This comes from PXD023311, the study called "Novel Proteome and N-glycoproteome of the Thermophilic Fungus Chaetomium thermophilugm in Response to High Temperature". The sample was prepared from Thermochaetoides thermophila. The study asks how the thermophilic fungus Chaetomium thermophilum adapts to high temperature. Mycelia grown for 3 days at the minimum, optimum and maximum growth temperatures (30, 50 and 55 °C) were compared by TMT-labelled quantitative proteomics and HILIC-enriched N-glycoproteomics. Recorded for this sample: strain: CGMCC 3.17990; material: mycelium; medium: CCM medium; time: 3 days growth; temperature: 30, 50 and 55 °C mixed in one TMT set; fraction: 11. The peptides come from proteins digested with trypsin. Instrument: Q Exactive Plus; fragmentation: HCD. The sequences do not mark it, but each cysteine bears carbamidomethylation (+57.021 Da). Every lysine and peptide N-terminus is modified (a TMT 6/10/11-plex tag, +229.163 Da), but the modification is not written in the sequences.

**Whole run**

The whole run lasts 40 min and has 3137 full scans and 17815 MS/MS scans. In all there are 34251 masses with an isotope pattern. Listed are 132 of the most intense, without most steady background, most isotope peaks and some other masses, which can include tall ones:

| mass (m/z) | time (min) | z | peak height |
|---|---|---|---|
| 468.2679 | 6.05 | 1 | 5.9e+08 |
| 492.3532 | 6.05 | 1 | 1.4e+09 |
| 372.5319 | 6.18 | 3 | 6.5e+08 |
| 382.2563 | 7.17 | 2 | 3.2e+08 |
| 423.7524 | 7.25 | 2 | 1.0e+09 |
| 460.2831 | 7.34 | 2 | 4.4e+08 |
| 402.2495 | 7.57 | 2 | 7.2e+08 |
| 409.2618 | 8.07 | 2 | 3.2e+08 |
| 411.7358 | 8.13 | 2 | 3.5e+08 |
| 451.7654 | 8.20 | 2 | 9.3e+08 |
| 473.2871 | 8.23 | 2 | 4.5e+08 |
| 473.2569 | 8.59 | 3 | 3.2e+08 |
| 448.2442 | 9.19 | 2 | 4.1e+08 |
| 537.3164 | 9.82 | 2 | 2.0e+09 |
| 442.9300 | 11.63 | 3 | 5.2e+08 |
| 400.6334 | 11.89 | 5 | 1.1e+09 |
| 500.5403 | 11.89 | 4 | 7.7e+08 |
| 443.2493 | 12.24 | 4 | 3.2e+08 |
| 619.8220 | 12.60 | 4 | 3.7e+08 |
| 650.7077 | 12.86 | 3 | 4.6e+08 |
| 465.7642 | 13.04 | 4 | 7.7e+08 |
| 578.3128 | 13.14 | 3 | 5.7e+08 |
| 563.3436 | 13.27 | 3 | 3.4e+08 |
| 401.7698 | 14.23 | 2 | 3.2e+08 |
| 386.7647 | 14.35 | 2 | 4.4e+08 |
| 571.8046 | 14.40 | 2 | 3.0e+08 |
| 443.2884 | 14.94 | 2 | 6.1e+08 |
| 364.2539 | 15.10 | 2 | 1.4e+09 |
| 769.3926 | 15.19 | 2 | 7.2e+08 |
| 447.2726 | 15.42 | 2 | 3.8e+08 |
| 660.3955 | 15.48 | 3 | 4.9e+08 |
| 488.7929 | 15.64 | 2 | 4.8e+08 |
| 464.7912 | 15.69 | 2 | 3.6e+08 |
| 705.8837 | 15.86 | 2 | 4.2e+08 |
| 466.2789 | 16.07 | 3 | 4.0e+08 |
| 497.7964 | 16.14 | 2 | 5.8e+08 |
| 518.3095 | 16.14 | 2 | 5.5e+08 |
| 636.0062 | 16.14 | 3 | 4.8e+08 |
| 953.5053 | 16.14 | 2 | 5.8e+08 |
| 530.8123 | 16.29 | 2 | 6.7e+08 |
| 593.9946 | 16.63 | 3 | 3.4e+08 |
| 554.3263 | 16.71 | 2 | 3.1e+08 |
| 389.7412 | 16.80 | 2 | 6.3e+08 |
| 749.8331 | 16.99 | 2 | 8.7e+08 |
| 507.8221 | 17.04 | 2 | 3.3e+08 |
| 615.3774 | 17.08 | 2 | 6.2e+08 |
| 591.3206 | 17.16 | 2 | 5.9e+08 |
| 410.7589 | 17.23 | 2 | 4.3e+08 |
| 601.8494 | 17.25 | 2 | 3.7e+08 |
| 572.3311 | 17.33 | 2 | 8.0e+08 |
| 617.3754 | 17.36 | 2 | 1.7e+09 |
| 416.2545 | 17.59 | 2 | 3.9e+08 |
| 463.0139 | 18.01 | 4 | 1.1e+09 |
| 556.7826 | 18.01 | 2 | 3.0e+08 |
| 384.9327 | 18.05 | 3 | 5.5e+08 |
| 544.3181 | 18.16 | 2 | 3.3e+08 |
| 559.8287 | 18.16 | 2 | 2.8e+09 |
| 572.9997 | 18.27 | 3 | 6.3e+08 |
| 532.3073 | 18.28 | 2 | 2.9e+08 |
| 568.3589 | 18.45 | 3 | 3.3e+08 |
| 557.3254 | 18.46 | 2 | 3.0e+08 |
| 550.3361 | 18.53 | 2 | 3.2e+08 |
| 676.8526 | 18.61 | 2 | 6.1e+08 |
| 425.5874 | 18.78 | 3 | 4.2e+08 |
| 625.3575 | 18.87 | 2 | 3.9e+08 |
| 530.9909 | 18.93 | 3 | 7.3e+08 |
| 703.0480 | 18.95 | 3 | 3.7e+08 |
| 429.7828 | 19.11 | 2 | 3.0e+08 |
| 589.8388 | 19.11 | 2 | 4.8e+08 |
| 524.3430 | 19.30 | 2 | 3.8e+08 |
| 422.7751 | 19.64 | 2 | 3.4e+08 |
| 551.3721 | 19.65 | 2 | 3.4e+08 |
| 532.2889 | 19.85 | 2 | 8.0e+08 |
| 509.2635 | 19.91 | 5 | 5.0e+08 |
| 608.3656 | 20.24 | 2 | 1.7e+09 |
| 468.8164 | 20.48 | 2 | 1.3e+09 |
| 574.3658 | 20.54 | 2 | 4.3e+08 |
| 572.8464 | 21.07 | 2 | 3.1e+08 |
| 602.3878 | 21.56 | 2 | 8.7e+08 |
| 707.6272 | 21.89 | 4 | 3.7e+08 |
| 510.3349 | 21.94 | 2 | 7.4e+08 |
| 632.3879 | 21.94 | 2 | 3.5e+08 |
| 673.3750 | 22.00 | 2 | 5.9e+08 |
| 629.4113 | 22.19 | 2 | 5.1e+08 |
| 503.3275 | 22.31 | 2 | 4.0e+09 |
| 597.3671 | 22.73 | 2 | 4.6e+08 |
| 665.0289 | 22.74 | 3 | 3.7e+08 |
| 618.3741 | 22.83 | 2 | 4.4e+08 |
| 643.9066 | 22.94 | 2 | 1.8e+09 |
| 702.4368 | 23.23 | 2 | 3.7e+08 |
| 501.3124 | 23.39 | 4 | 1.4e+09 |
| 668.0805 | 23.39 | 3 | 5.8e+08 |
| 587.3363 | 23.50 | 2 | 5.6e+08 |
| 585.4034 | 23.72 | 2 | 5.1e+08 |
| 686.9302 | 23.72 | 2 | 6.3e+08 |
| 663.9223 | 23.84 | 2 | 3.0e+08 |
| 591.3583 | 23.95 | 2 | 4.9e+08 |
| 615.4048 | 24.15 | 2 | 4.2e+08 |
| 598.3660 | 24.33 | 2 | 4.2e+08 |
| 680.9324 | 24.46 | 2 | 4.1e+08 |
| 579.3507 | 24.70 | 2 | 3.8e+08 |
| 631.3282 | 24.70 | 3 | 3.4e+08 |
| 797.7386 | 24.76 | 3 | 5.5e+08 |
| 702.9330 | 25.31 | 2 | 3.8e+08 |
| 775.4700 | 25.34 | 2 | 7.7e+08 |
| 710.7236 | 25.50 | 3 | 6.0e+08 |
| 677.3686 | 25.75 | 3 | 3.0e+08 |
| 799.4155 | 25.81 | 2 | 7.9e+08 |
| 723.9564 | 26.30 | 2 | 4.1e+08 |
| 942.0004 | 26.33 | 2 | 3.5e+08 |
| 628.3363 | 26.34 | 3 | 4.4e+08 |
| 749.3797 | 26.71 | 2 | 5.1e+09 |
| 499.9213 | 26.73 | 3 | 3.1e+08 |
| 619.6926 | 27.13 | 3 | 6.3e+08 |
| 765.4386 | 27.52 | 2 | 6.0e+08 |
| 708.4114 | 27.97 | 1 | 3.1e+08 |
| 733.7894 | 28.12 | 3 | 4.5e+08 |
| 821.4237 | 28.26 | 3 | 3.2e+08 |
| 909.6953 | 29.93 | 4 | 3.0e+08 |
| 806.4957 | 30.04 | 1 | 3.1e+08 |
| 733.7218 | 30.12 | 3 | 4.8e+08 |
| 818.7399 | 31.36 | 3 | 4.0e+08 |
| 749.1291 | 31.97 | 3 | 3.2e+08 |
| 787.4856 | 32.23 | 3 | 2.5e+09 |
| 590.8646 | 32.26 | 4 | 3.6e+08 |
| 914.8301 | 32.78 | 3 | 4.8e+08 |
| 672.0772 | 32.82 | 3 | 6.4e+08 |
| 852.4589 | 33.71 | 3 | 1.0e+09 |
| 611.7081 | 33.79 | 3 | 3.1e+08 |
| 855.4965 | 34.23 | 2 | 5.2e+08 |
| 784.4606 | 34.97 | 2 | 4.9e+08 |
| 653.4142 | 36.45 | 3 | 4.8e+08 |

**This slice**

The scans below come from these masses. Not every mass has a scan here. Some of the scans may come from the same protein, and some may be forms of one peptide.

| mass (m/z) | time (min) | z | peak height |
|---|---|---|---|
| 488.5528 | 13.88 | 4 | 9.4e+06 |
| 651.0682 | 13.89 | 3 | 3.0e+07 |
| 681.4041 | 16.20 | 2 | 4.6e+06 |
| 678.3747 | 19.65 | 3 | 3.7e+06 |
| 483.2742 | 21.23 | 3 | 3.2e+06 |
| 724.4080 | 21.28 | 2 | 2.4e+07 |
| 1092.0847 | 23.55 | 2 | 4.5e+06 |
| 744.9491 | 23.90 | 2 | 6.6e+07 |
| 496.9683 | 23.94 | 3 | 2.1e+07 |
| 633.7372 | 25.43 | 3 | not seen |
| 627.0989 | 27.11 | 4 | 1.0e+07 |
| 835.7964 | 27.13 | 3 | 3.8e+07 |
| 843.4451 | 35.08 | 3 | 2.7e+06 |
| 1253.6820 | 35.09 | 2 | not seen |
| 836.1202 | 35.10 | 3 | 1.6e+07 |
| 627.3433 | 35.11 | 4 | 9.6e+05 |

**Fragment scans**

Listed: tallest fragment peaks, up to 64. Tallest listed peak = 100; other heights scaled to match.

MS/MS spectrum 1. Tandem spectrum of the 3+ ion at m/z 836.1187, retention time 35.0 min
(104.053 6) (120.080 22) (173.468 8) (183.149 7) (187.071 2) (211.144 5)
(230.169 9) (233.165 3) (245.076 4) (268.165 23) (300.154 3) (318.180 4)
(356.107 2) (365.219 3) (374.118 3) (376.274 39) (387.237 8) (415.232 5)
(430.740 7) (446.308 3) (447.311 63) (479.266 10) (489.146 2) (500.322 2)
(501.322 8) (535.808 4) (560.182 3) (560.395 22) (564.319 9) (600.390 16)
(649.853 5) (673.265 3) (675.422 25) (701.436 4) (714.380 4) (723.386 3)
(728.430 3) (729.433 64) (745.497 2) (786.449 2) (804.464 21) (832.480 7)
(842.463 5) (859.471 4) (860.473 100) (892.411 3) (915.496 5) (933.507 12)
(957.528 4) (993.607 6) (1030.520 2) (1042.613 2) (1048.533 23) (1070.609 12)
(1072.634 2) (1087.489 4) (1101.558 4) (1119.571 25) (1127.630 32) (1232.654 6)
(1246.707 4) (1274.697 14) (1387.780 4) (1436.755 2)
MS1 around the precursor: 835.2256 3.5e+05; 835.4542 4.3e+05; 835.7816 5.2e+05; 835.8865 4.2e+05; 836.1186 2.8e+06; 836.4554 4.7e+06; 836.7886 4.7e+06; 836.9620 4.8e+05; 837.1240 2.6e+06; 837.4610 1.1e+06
Peptide candidates:
#1 GTLVEMPLGFLADEEDIAK (99%)
What each peak is: 376.274 y1; 447.311 y2; 560.395 y3; 675.422 y4; 804.464 y5; 933.507 y6; 1048.533 y7; 1119.571 y8; 1232.654 y9; 1436.755 y11; 501.322 b3; 600.390 b4; 729.433 b5; 860.473 b6; 957.528 b7; 1070.609 b8; 1127.630 b9; 1274.697 b10; 1387.780 b11; 786.449 y5-18; 915.496 y6-18; 1030.520 y7-18; 1101.558 y8-18; 842.463 b6-18; 701.436 a5; 832.480 a6; 1042.613 a8; 1246.707 a10; 183.149 internal PL-28; 187.071 internal AD; 211.144 internal PL; 245.076 internal DE; 268.165 internal PLG; 300.154 internal LAD; 318.180 internal LGF; 356.107 internal DEE-18; 374.118 internal DEE; 415.232 internal PLGF; 489.146 internal DEED; 104.053 imm(M); 120.080 imm(F); 230.169 whole tag

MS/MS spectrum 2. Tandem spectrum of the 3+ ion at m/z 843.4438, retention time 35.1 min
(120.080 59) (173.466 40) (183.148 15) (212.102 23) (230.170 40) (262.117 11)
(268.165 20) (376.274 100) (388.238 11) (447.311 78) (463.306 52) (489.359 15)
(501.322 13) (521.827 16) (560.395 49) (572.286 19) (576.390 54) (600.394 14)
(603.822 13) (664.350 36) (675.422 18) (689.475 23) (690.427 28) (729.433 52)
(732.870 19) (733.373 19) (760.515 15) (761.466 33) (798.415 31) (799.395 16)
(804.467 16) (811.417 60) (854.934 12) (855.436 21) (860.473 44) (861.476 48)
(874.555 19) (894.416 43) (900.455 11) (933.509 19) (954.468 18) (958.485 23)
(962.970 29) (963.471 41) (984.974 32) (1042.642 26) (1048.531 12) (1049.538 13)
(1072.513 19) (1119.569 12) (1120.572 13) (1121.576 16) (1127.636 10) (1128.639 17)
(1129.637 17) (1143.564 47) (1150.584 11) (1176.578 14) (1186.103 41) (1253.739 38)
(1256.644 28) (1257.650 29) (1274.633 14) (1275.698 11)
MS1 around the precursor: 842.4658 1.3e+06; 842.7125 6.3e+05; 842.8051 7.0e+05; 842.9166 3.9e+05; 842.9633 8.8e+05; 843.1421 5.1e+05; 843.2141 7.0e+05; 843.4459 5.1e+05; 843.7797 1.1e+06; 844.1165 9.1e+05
Peptide candidates: none found

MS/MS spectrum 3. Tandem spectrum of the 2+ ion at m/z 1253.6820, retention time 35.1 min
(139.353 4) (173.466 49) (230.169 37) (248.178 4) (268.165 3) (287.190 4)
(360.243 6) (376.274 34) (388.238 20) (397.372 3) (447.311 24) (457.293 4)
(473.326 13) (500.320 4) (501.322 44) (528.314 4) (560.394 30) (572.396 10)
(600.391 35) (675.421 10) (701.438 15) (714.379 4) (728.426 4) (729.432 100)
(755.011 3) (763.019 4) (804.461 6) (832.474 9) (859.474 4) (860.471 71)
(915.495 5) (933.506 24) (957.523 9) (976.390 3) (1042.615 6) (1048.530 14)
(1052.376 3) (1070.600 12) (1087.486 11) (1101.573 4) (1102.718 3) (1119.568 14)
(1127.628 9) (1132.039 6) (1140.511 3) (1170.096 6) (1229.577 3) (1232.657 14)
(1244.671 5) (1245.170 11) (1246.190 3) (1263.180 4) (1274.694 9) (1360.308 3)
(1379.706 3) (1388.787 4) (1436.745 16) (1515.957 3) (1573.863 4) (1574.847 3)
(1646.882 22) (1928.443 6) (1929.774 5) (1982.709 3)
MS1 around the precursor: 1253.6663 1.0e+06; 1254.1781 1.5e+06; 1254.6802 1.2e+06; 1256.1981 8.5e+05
The same neutral mass as scan 1, at another charge and at about the same time. The peaks in common include scan 1's y3, y4, y5, y6, y7, y8, y9 and y11.
Peptide candidates:
#1 GTLVEMPLGFLADEEDIAK (99%)
What each peak is: 376.274 y1; 447.311 y2; 560.394 y3; 675.421 y4; 804.461 y5; 933.506 y6; 1048.530 y7; 1119.568 y8; 1232.657 y9; 1436.745 y11; 1646.882 y13; 287.190 b1; 388.238 b2; 501.322 b3; 600.391 b4; 729.432 b5; 860.471 b6; 957.523 b7; 1070.600 b8; 1127.628 b9; 1274.694 b10; 915.495 y6-18; 360.243 a2; 473.326 a3; 572.396 a4; 701.438 a5; 832.474 a6; 1042.615 a8; 1244.671 p-18^2; 1245.170 p-17^2; 268.165 internal PLG; 528.314 internal PLGFL; 230.169 whole tag

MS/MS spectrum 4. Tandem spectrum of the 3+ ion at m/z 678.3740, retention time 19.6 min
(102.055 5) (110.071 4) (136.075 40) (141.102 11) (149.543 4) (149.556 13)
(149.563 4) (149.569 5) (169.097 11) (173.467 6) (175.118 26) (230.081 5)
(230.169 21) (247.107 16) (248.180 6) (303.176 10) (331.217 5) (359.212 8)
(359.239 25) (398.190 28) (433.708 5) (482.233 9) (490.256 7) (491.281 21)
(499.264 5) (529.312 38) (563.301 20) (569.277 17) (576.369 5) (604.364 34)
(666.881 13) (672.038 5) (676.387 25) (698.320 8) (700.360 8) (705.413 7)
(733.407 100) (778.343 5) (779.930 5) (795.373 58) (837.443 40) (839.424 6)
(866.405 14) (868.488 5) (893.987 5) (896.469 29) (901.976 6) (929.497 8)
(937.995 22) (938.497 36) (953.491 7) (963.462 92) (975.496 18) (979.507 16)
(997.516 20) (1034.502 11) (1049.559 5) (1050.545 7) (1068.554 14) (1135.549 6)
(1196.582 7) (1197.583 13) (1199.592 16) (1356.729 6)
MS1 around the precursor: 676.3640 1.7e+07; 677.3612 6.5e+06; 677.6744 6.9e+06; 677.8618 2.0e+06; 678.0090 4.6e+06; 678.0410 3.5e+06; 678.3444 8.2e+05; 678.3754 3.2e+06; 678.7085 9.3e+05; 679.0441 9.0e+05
Peptide candidates:
#1 EGFIPSDKPEDIAR isolated at M+1 (99%)
What each peak is: 175.118 y1; 359.239 y3; 700.360 y6; 529.312 y7^2; 1356.729 y10; 359.212 b1; 563.301 b3; 676.387 b4; 975.496 b7; 666.881 b8^2; 779.930 b10^2; 837.443 b11^2; 893.987 b12^2; 929.497 b13^2; 331.217 a1; 672.038 p-18^3; 102.055 imm(E); 230.169 whole tag

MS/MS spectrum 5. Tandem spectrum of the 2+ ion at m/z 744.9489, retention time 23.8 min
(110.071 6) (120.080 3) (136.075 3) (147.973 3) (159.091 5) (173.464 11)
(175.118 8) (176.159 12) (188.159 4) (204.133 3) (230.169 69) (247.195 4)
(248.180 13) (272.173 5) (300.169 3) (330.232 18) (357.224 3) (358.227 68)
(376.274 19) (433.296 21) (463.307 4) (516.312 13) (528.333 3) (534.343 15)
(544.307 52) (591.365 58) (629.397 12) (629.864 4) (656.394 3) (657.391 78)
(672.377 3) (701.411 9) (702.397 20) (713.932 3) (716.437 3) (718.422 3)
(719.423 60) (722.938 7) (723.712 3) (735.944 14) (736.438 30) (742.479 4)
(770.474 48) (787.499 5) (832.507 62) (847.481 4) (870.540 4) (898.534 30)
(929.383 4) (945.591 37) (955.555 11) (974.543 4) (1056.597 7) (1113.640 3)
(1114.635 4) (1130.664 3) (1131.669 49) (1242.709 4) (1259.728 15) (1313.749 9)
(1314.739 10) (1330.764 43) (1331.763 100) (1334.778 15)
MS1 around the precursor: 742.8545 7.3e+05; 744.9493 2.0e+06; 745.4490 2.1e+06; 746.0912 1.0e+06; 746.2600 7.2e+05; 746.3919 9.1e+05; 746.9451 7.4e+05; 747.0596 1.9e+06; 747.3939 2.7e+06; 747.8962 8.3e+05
Peptide candidates:
#1 QWLIQGTGK (99%)
What each peak is: 376.274 y1; 433.296 y2; 534.343 y3; 591.365 y4; 719.423 y5; 832.507 y6; 945.591 y7; 1131.669 y8; 358.227 b1; 544.307 b2; 657.391 b3; 770.474 b4; 898.534 b5; 955.555 b6; 1056.597 b7; 701.411 y5-18; 702.397 y5-17; 1114.635 y8-17; 330.232 a1; 516.312 a2; 629.397 a3; 742.479 a4; 870.540 a5; 735.944 p-18^2; 736.438 p-17^2; 272.173 internal WL-28; 300.169 internal WL; 159.091 imm(W); 230.169 whole tag

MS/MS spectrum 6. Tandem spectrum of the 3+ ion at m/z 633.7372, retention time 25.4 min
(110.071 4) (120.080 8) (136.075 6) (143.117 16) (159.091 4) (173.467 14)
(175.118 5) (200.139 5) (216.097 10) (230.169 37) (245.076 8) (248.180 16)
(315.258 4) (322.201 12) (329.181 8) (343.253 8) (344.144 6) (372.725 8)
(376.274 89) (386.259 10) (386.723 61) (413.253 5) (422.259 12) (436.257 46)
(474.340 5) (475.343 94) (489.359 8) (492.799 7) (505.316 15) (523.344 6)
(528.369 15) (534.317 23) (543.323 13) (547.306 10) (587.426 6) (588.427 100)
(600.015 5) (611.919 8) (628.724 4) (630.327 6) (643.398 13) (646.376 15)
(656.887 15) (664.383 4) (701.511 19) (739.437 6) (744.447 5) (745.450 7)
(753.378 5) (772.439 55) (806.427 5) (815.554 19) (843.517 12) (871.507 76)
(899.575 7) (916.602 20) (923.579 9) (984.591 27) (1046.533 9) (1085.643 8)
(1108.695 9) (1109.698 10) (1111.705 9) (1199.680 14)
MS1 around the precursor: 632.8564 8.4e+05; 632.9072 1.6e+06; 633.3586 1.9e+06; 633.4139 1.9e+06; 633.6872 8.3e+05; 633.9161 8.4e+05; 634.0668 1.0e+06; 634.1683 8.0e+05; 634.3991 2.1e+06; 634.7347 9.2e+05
Peptide candidates: unassigned

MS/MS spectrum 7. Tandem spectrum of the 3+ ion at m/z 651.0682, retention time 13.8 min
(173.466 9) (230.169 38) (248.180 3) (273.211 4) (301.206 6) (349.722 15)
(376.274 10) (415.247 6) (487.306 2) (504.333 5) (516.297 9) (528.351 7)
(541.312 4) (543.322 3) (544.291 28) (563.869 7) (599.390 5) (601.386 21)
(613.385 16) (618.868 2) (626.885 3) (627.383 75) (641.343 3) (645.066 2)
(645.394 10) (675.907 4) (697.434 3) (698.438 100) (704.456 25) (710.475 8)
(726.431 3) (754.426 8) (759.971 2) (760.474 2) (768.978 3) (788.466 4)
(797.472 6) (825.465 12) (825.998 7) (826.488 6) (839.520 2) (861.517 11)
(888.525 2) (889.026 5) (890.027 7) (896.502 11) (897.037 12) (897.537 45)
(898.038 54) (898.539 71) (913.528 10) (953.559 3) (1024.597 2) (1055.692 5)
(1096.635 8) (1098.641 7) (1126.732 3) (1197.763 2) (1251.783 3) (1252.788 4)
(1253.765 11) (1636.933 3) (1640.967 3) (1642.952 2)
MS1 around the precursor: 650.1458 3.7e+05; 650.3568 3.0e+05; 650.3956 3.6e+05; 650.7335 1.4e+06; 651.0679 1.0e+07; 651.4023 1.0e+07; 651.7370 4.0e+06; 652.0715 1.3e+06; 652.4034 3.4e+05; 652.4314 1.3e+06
Peptide candidates:
#1 ANEPLAAKPPQK (99%)
What each peak is: 376.274 y1; 504.333 y2; 601.386 y3; 698.438 y4; 349.722 y4^2; 1055.692 y5; 528.351 y5^2; 1126.732 y6; 563.869 y6^2; 1197.763 y7; 599.390 y7^2; 704.456 y9^2; 768.978 y10^2; 825.998 y11^2; 301.206 b1; 415.247 b2; 544.291 b3; 641.343 b4; 754.426 b5; 825.465 b6; 896.502 b7; 1253.765 b8; 627.383 b8^2; 675.907 b9^2; 788.466 b11^2; 487.306 y2-17; 759.971 y10-18^2; 618.868 b8-17^2; 273.211 a1; 516.297 a3; 726.431 a5; 797.472 a6; 645.066 p-18^3; 645.394 p-17^3; 710.475 internal PLAAK; 230.169 whole tag; 760.474 y10-18^2 M+1

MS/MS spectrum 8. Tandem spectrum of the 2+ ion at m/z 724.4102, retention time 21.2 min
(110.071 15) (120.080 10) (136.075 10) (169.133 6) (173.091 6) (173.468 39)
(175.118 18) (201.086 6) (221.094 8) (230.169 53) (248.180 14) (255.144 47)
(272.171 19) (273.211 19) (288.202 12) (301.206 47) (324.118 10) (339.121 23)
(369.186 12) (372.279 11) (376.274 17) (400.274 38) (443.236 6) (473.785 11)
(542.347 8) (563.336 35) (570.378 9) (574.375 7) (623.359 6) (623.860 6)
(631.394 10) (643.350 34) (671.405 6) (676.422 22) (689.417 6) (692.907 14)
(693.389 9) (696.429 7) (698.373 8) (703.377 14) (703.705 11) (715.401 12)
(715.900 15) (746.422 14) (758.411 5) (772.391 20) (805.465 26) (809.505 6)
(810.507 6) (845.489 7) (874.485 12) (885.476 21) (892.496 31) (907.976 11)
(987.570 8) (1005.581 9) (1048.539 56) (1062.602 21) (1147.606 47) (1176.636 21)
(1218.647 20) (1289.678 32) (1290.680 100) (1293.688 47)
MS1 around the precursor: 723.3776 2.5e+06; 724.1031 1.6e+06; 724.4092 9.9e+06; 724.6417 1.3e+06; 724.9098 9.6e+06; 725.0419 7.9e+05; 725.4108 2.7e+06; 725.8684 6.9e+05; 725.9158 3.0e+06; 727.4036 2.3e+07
Peptide candidates:
#1 AVYIESIGNPR (99%)
What each peak is: 175.118 y1; 272.171 y2; 443.236 y4; 643.350 y6; 772.391 y7; 885.476 y8; 1048.539 y9; 1147.606 y10; 301.206 b1; 400.274 b2; 563.336 b3; 676.422 b4; 805.465 b5; 892.496 b6; 1005.581 b7; 1062.602 b8; 1176.636 b9; 255.144 y2-17; 369.186 y3-17; 874.485 b6-18; 987.570 b7-18; 273.211 a1; 372.279 a2; 715.401 p-18^2; 715.900 p-17^2; 136.075 imm(Y); 230.169 whole tag

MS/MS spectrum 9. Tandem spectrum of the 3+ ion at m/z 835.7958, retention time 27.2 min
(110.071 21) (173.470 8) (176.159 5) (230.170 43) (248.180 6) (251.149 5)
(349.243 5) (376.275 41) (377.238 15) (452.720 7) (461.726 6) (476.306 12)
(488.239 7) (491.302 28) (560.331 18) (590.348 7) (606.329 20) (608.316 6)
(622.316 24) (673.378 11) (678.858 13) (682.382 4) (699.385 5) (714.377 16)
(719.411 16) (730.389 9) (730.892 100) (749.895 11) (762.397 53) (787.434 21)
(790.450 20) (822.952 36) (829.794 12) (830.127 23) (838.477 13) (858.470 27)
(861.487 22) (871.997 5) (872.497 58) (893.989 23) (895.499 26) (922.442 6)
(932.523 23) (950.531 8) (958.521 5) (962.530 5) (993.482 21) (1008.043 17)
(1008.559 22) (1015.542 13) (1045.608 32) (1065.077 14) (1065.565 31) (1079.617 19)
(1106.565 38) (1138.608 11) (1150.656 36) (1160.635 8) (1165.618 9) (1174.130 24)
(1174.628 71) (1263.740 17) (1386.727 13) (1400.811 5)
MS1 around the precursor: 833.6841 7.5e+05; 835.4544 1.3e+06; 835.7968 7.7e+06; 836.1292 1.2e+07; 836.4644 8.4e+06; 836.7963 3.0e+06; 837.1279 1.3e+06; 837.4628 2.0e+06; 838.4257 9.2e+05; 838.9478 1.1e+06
Peptide candidates:
#1 FVNGDKPEDIAAAIDDK (99%)
What each peak is: 376.275 y1; 491.302 y2; 606.329 y3; 719.411 y4; 790.450 y5; 861.487 y6; 932.523 y7; 1045.608 y8; 1160.635 y9; 1386.727 y11; 872.497 y12^2; 958.521 y14^2; 1015.542 y15^2; 1065.077 y16^2; 377.238 b1; 476.306 b2; 590.348 b3; 762.397 b5; 560.331 b6^2; 673.378 b8^2; 730.892 b9^2; 787.434 b10^2; 822.952 b11^2; 858.470 b12^2; 893.989 b13^2; 950.531 b14^2; 1008.043 b15^2; 1065.565 b16^2; 349.243 a1; 829.794 p-18^3; 830.127 p-17^3; 699.385 internal DKPE; 230.170 whole tag

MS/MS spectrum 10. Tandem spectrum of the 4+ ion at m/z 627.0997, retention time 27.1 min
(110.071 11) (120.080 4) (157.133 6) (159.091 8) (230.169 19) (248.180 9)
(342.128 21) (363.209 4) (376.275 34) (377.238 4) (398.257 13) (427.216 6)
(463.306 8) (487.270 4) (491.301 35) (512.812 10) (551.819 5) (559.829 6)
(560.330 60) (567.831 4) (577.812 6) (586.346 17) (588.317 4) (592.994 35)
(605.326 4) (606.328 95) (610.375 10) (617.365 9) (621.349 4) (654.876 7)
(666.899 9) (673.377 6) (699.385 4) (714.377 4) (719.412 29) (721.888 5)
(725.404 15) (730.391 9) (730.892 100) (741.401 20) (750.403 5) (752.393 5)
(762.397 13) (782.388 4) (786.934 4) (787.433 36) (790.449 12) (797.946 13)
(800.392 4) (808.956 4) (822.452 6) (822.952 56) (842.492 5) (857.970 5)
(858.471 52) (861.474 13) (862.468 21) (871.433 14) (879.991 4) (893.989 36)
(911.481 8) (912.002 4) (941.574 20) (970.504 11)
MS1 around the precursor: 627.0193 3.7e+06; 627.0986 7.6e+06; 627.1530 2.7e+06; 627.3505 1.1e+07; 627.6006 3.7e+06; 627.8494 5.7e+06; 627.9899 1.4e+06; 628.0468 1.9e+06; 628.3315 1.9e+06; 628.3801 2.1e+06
Same neutral mass as scan 9, at another charge and at about the same time. Shared peaks include scan 9's b11^2, b12^2, b13^2, y1, y2, y3, y4 and y5.
Peptide candidates:
#1 FVNGDKPEDIAAAIDDK (99%)
What each peak is: 376.275 y1; 491.301 y2; 606.328 y3; 719.412 y4; 790.449 y5; 377.238 b1; 762.397 b5; 560.330 b6^2; 673.377 b8^2; 730.892 b9^2; 787.433 b10^2; 822.952 b11^2; 858.471 b12^2; 893.989 b13^2; 588.317 y3-18; 551.819 b6-17^2; 721.888 b9-18^2; 342.128 internal PED; 699.385 internal DKPE; 120.080 imm(F); 230.169 whole tag

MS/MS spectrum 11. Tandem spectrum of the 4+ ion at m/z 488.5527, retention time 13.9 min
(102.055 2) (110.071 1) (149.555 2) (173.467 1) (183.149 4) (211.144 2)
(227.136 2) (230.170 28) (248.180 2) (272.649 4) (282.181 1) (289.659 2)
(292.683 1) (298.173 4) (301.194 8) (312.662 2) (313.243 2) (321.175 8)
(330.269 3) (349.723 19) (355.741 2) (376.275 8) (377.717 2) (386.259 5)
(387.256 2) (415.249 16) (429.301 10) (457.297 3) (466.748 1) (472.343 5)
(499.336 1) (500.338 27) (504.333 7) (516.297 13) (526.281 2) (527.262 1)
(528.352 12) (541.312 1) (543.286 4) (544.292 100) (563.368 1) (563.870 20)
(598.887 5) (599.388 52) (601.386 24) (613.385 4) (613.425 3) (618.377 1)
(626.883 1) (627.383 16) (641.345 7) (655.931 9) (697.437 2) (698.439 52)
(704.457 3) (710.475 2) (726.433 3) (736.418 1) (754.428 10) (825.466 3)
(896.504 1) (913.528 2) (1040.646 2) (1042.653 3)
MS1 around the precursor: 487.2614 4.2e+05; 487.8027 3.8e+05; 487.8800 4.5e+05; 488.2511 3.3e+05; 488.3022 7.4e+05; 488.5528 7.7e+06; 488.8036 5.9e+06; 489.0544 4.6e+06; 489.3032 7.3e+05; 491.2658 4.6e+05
Same neutral mass as scan 7, at another charge and at about the same time. The peaks in common include that scan's y2, y3, y4, y4^2, y5^2, y6^2, y7^2 and y9^2.
Peptide candidates:
#1 ANEPLAAKPPQK (99%)
What each peak is: 376.275 y1; 504.333 y2; 601.386 y3; 301.194 y3^2; 698.439 y4; 349.723 y4^2; 528.352 y5^2; 563.870 y6^2; 599.388 y7^2; 655.931 y8^2; 704.457 y9^2; 415.249 b2; 544.292 b3; 641.345 b4; 754.428 b5; 825.466 b6; 896.504 b7; 627.383 b8^2; 292.683 y3-17^2; 526.281 b3-18; 527.262 b3-17; 736.418 b5-18; 618.377 b8-18^2; 387.256 a2; 516.297 a3; 726.433 a5; 183.149 internal PL-28; 211.144 internal PL; 282.181 internal PLA; 429.301 internal AK; 500.338 internal AAK; 613.425 internal LAAK; 710.475 internal PLAAK; 102.055 imm(E); 230.170 whole tag

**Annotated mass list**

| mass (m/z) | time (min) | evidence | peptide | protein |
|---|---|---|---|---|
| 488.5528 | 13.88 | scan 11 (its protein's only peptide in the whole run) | ANEPLAAKPPQK | Uncharacterized protein (G0RXW0) (rests on one peptide) |
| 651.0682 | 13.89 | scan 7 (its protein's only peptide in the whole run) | ANEPLAAKPPQK | Uncharacterized protein (G0RXW0) (rests on one peptide) |
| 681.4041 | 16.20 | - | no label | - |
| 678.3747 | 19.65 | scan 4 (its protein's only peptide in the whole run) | EGFIPSDKPEDIAR isolated at M+1 | SEC7 domain-containing protein (G0S4X5) (rests on one peptide) |
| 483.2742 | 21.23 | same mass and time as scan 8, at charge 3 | AVYIESIGNPR | O-acetylhomoserine aminocarboxypropyltransferase (G0S034) |
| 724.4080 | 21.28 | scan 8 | AVYIESIGNPR | O-acetylhomoserine aminocarboxypropyltransferase (G0S034) |
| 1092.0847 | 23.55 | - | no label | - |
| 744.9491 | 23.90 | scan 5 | QWLIQGTGK | Alcohol dehydrogenase-like protein (G0SB93) |
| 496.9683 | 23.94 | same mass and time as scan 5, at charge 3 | QWLIQGTGK | Alcohol dehydrogenase-like protein (G0SB93) |
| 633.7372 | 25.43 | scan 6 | no label | - |
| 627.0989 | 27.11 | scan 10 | FVNGDKPEDIAAAIDDK | O-acetylhomoserine aminocarboxypropyltransferase (G0S034) |
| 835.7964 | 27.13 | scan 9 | FVNGDKPEDIAAAIDDK | O-acetylhomoserine aminocarboxypropyltransferase (G0S034) |
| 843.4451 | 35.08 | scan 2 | no label | - |
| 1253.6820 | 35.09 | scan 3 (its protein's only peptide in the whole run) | GTLVEMPLGFLADEEDIAK | Phospholipase (G0S8L2) (rests on one peptide) |
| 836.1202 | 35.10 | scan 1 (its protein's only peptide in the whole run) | GTLVEMPLGFLADEEDIAK | Phospholipase (G0S8L2) (rests on one peptide) |
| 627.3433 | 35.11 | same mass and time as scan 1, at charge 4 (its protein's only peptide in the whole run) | GTLVEMPLGFLADEEDIAK | Phospholipase (G0S8L2) (rests on one peptide) |

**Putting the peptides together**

- Scans 8, 9 and 10: 2 peptides of O-acetylhomoserine aminocarboxypropyltransferase (CTHT_0008580, G0S034, Chaetomium thermophilum). These scans cover residues 132-148 and 151-161 of its 439 residues.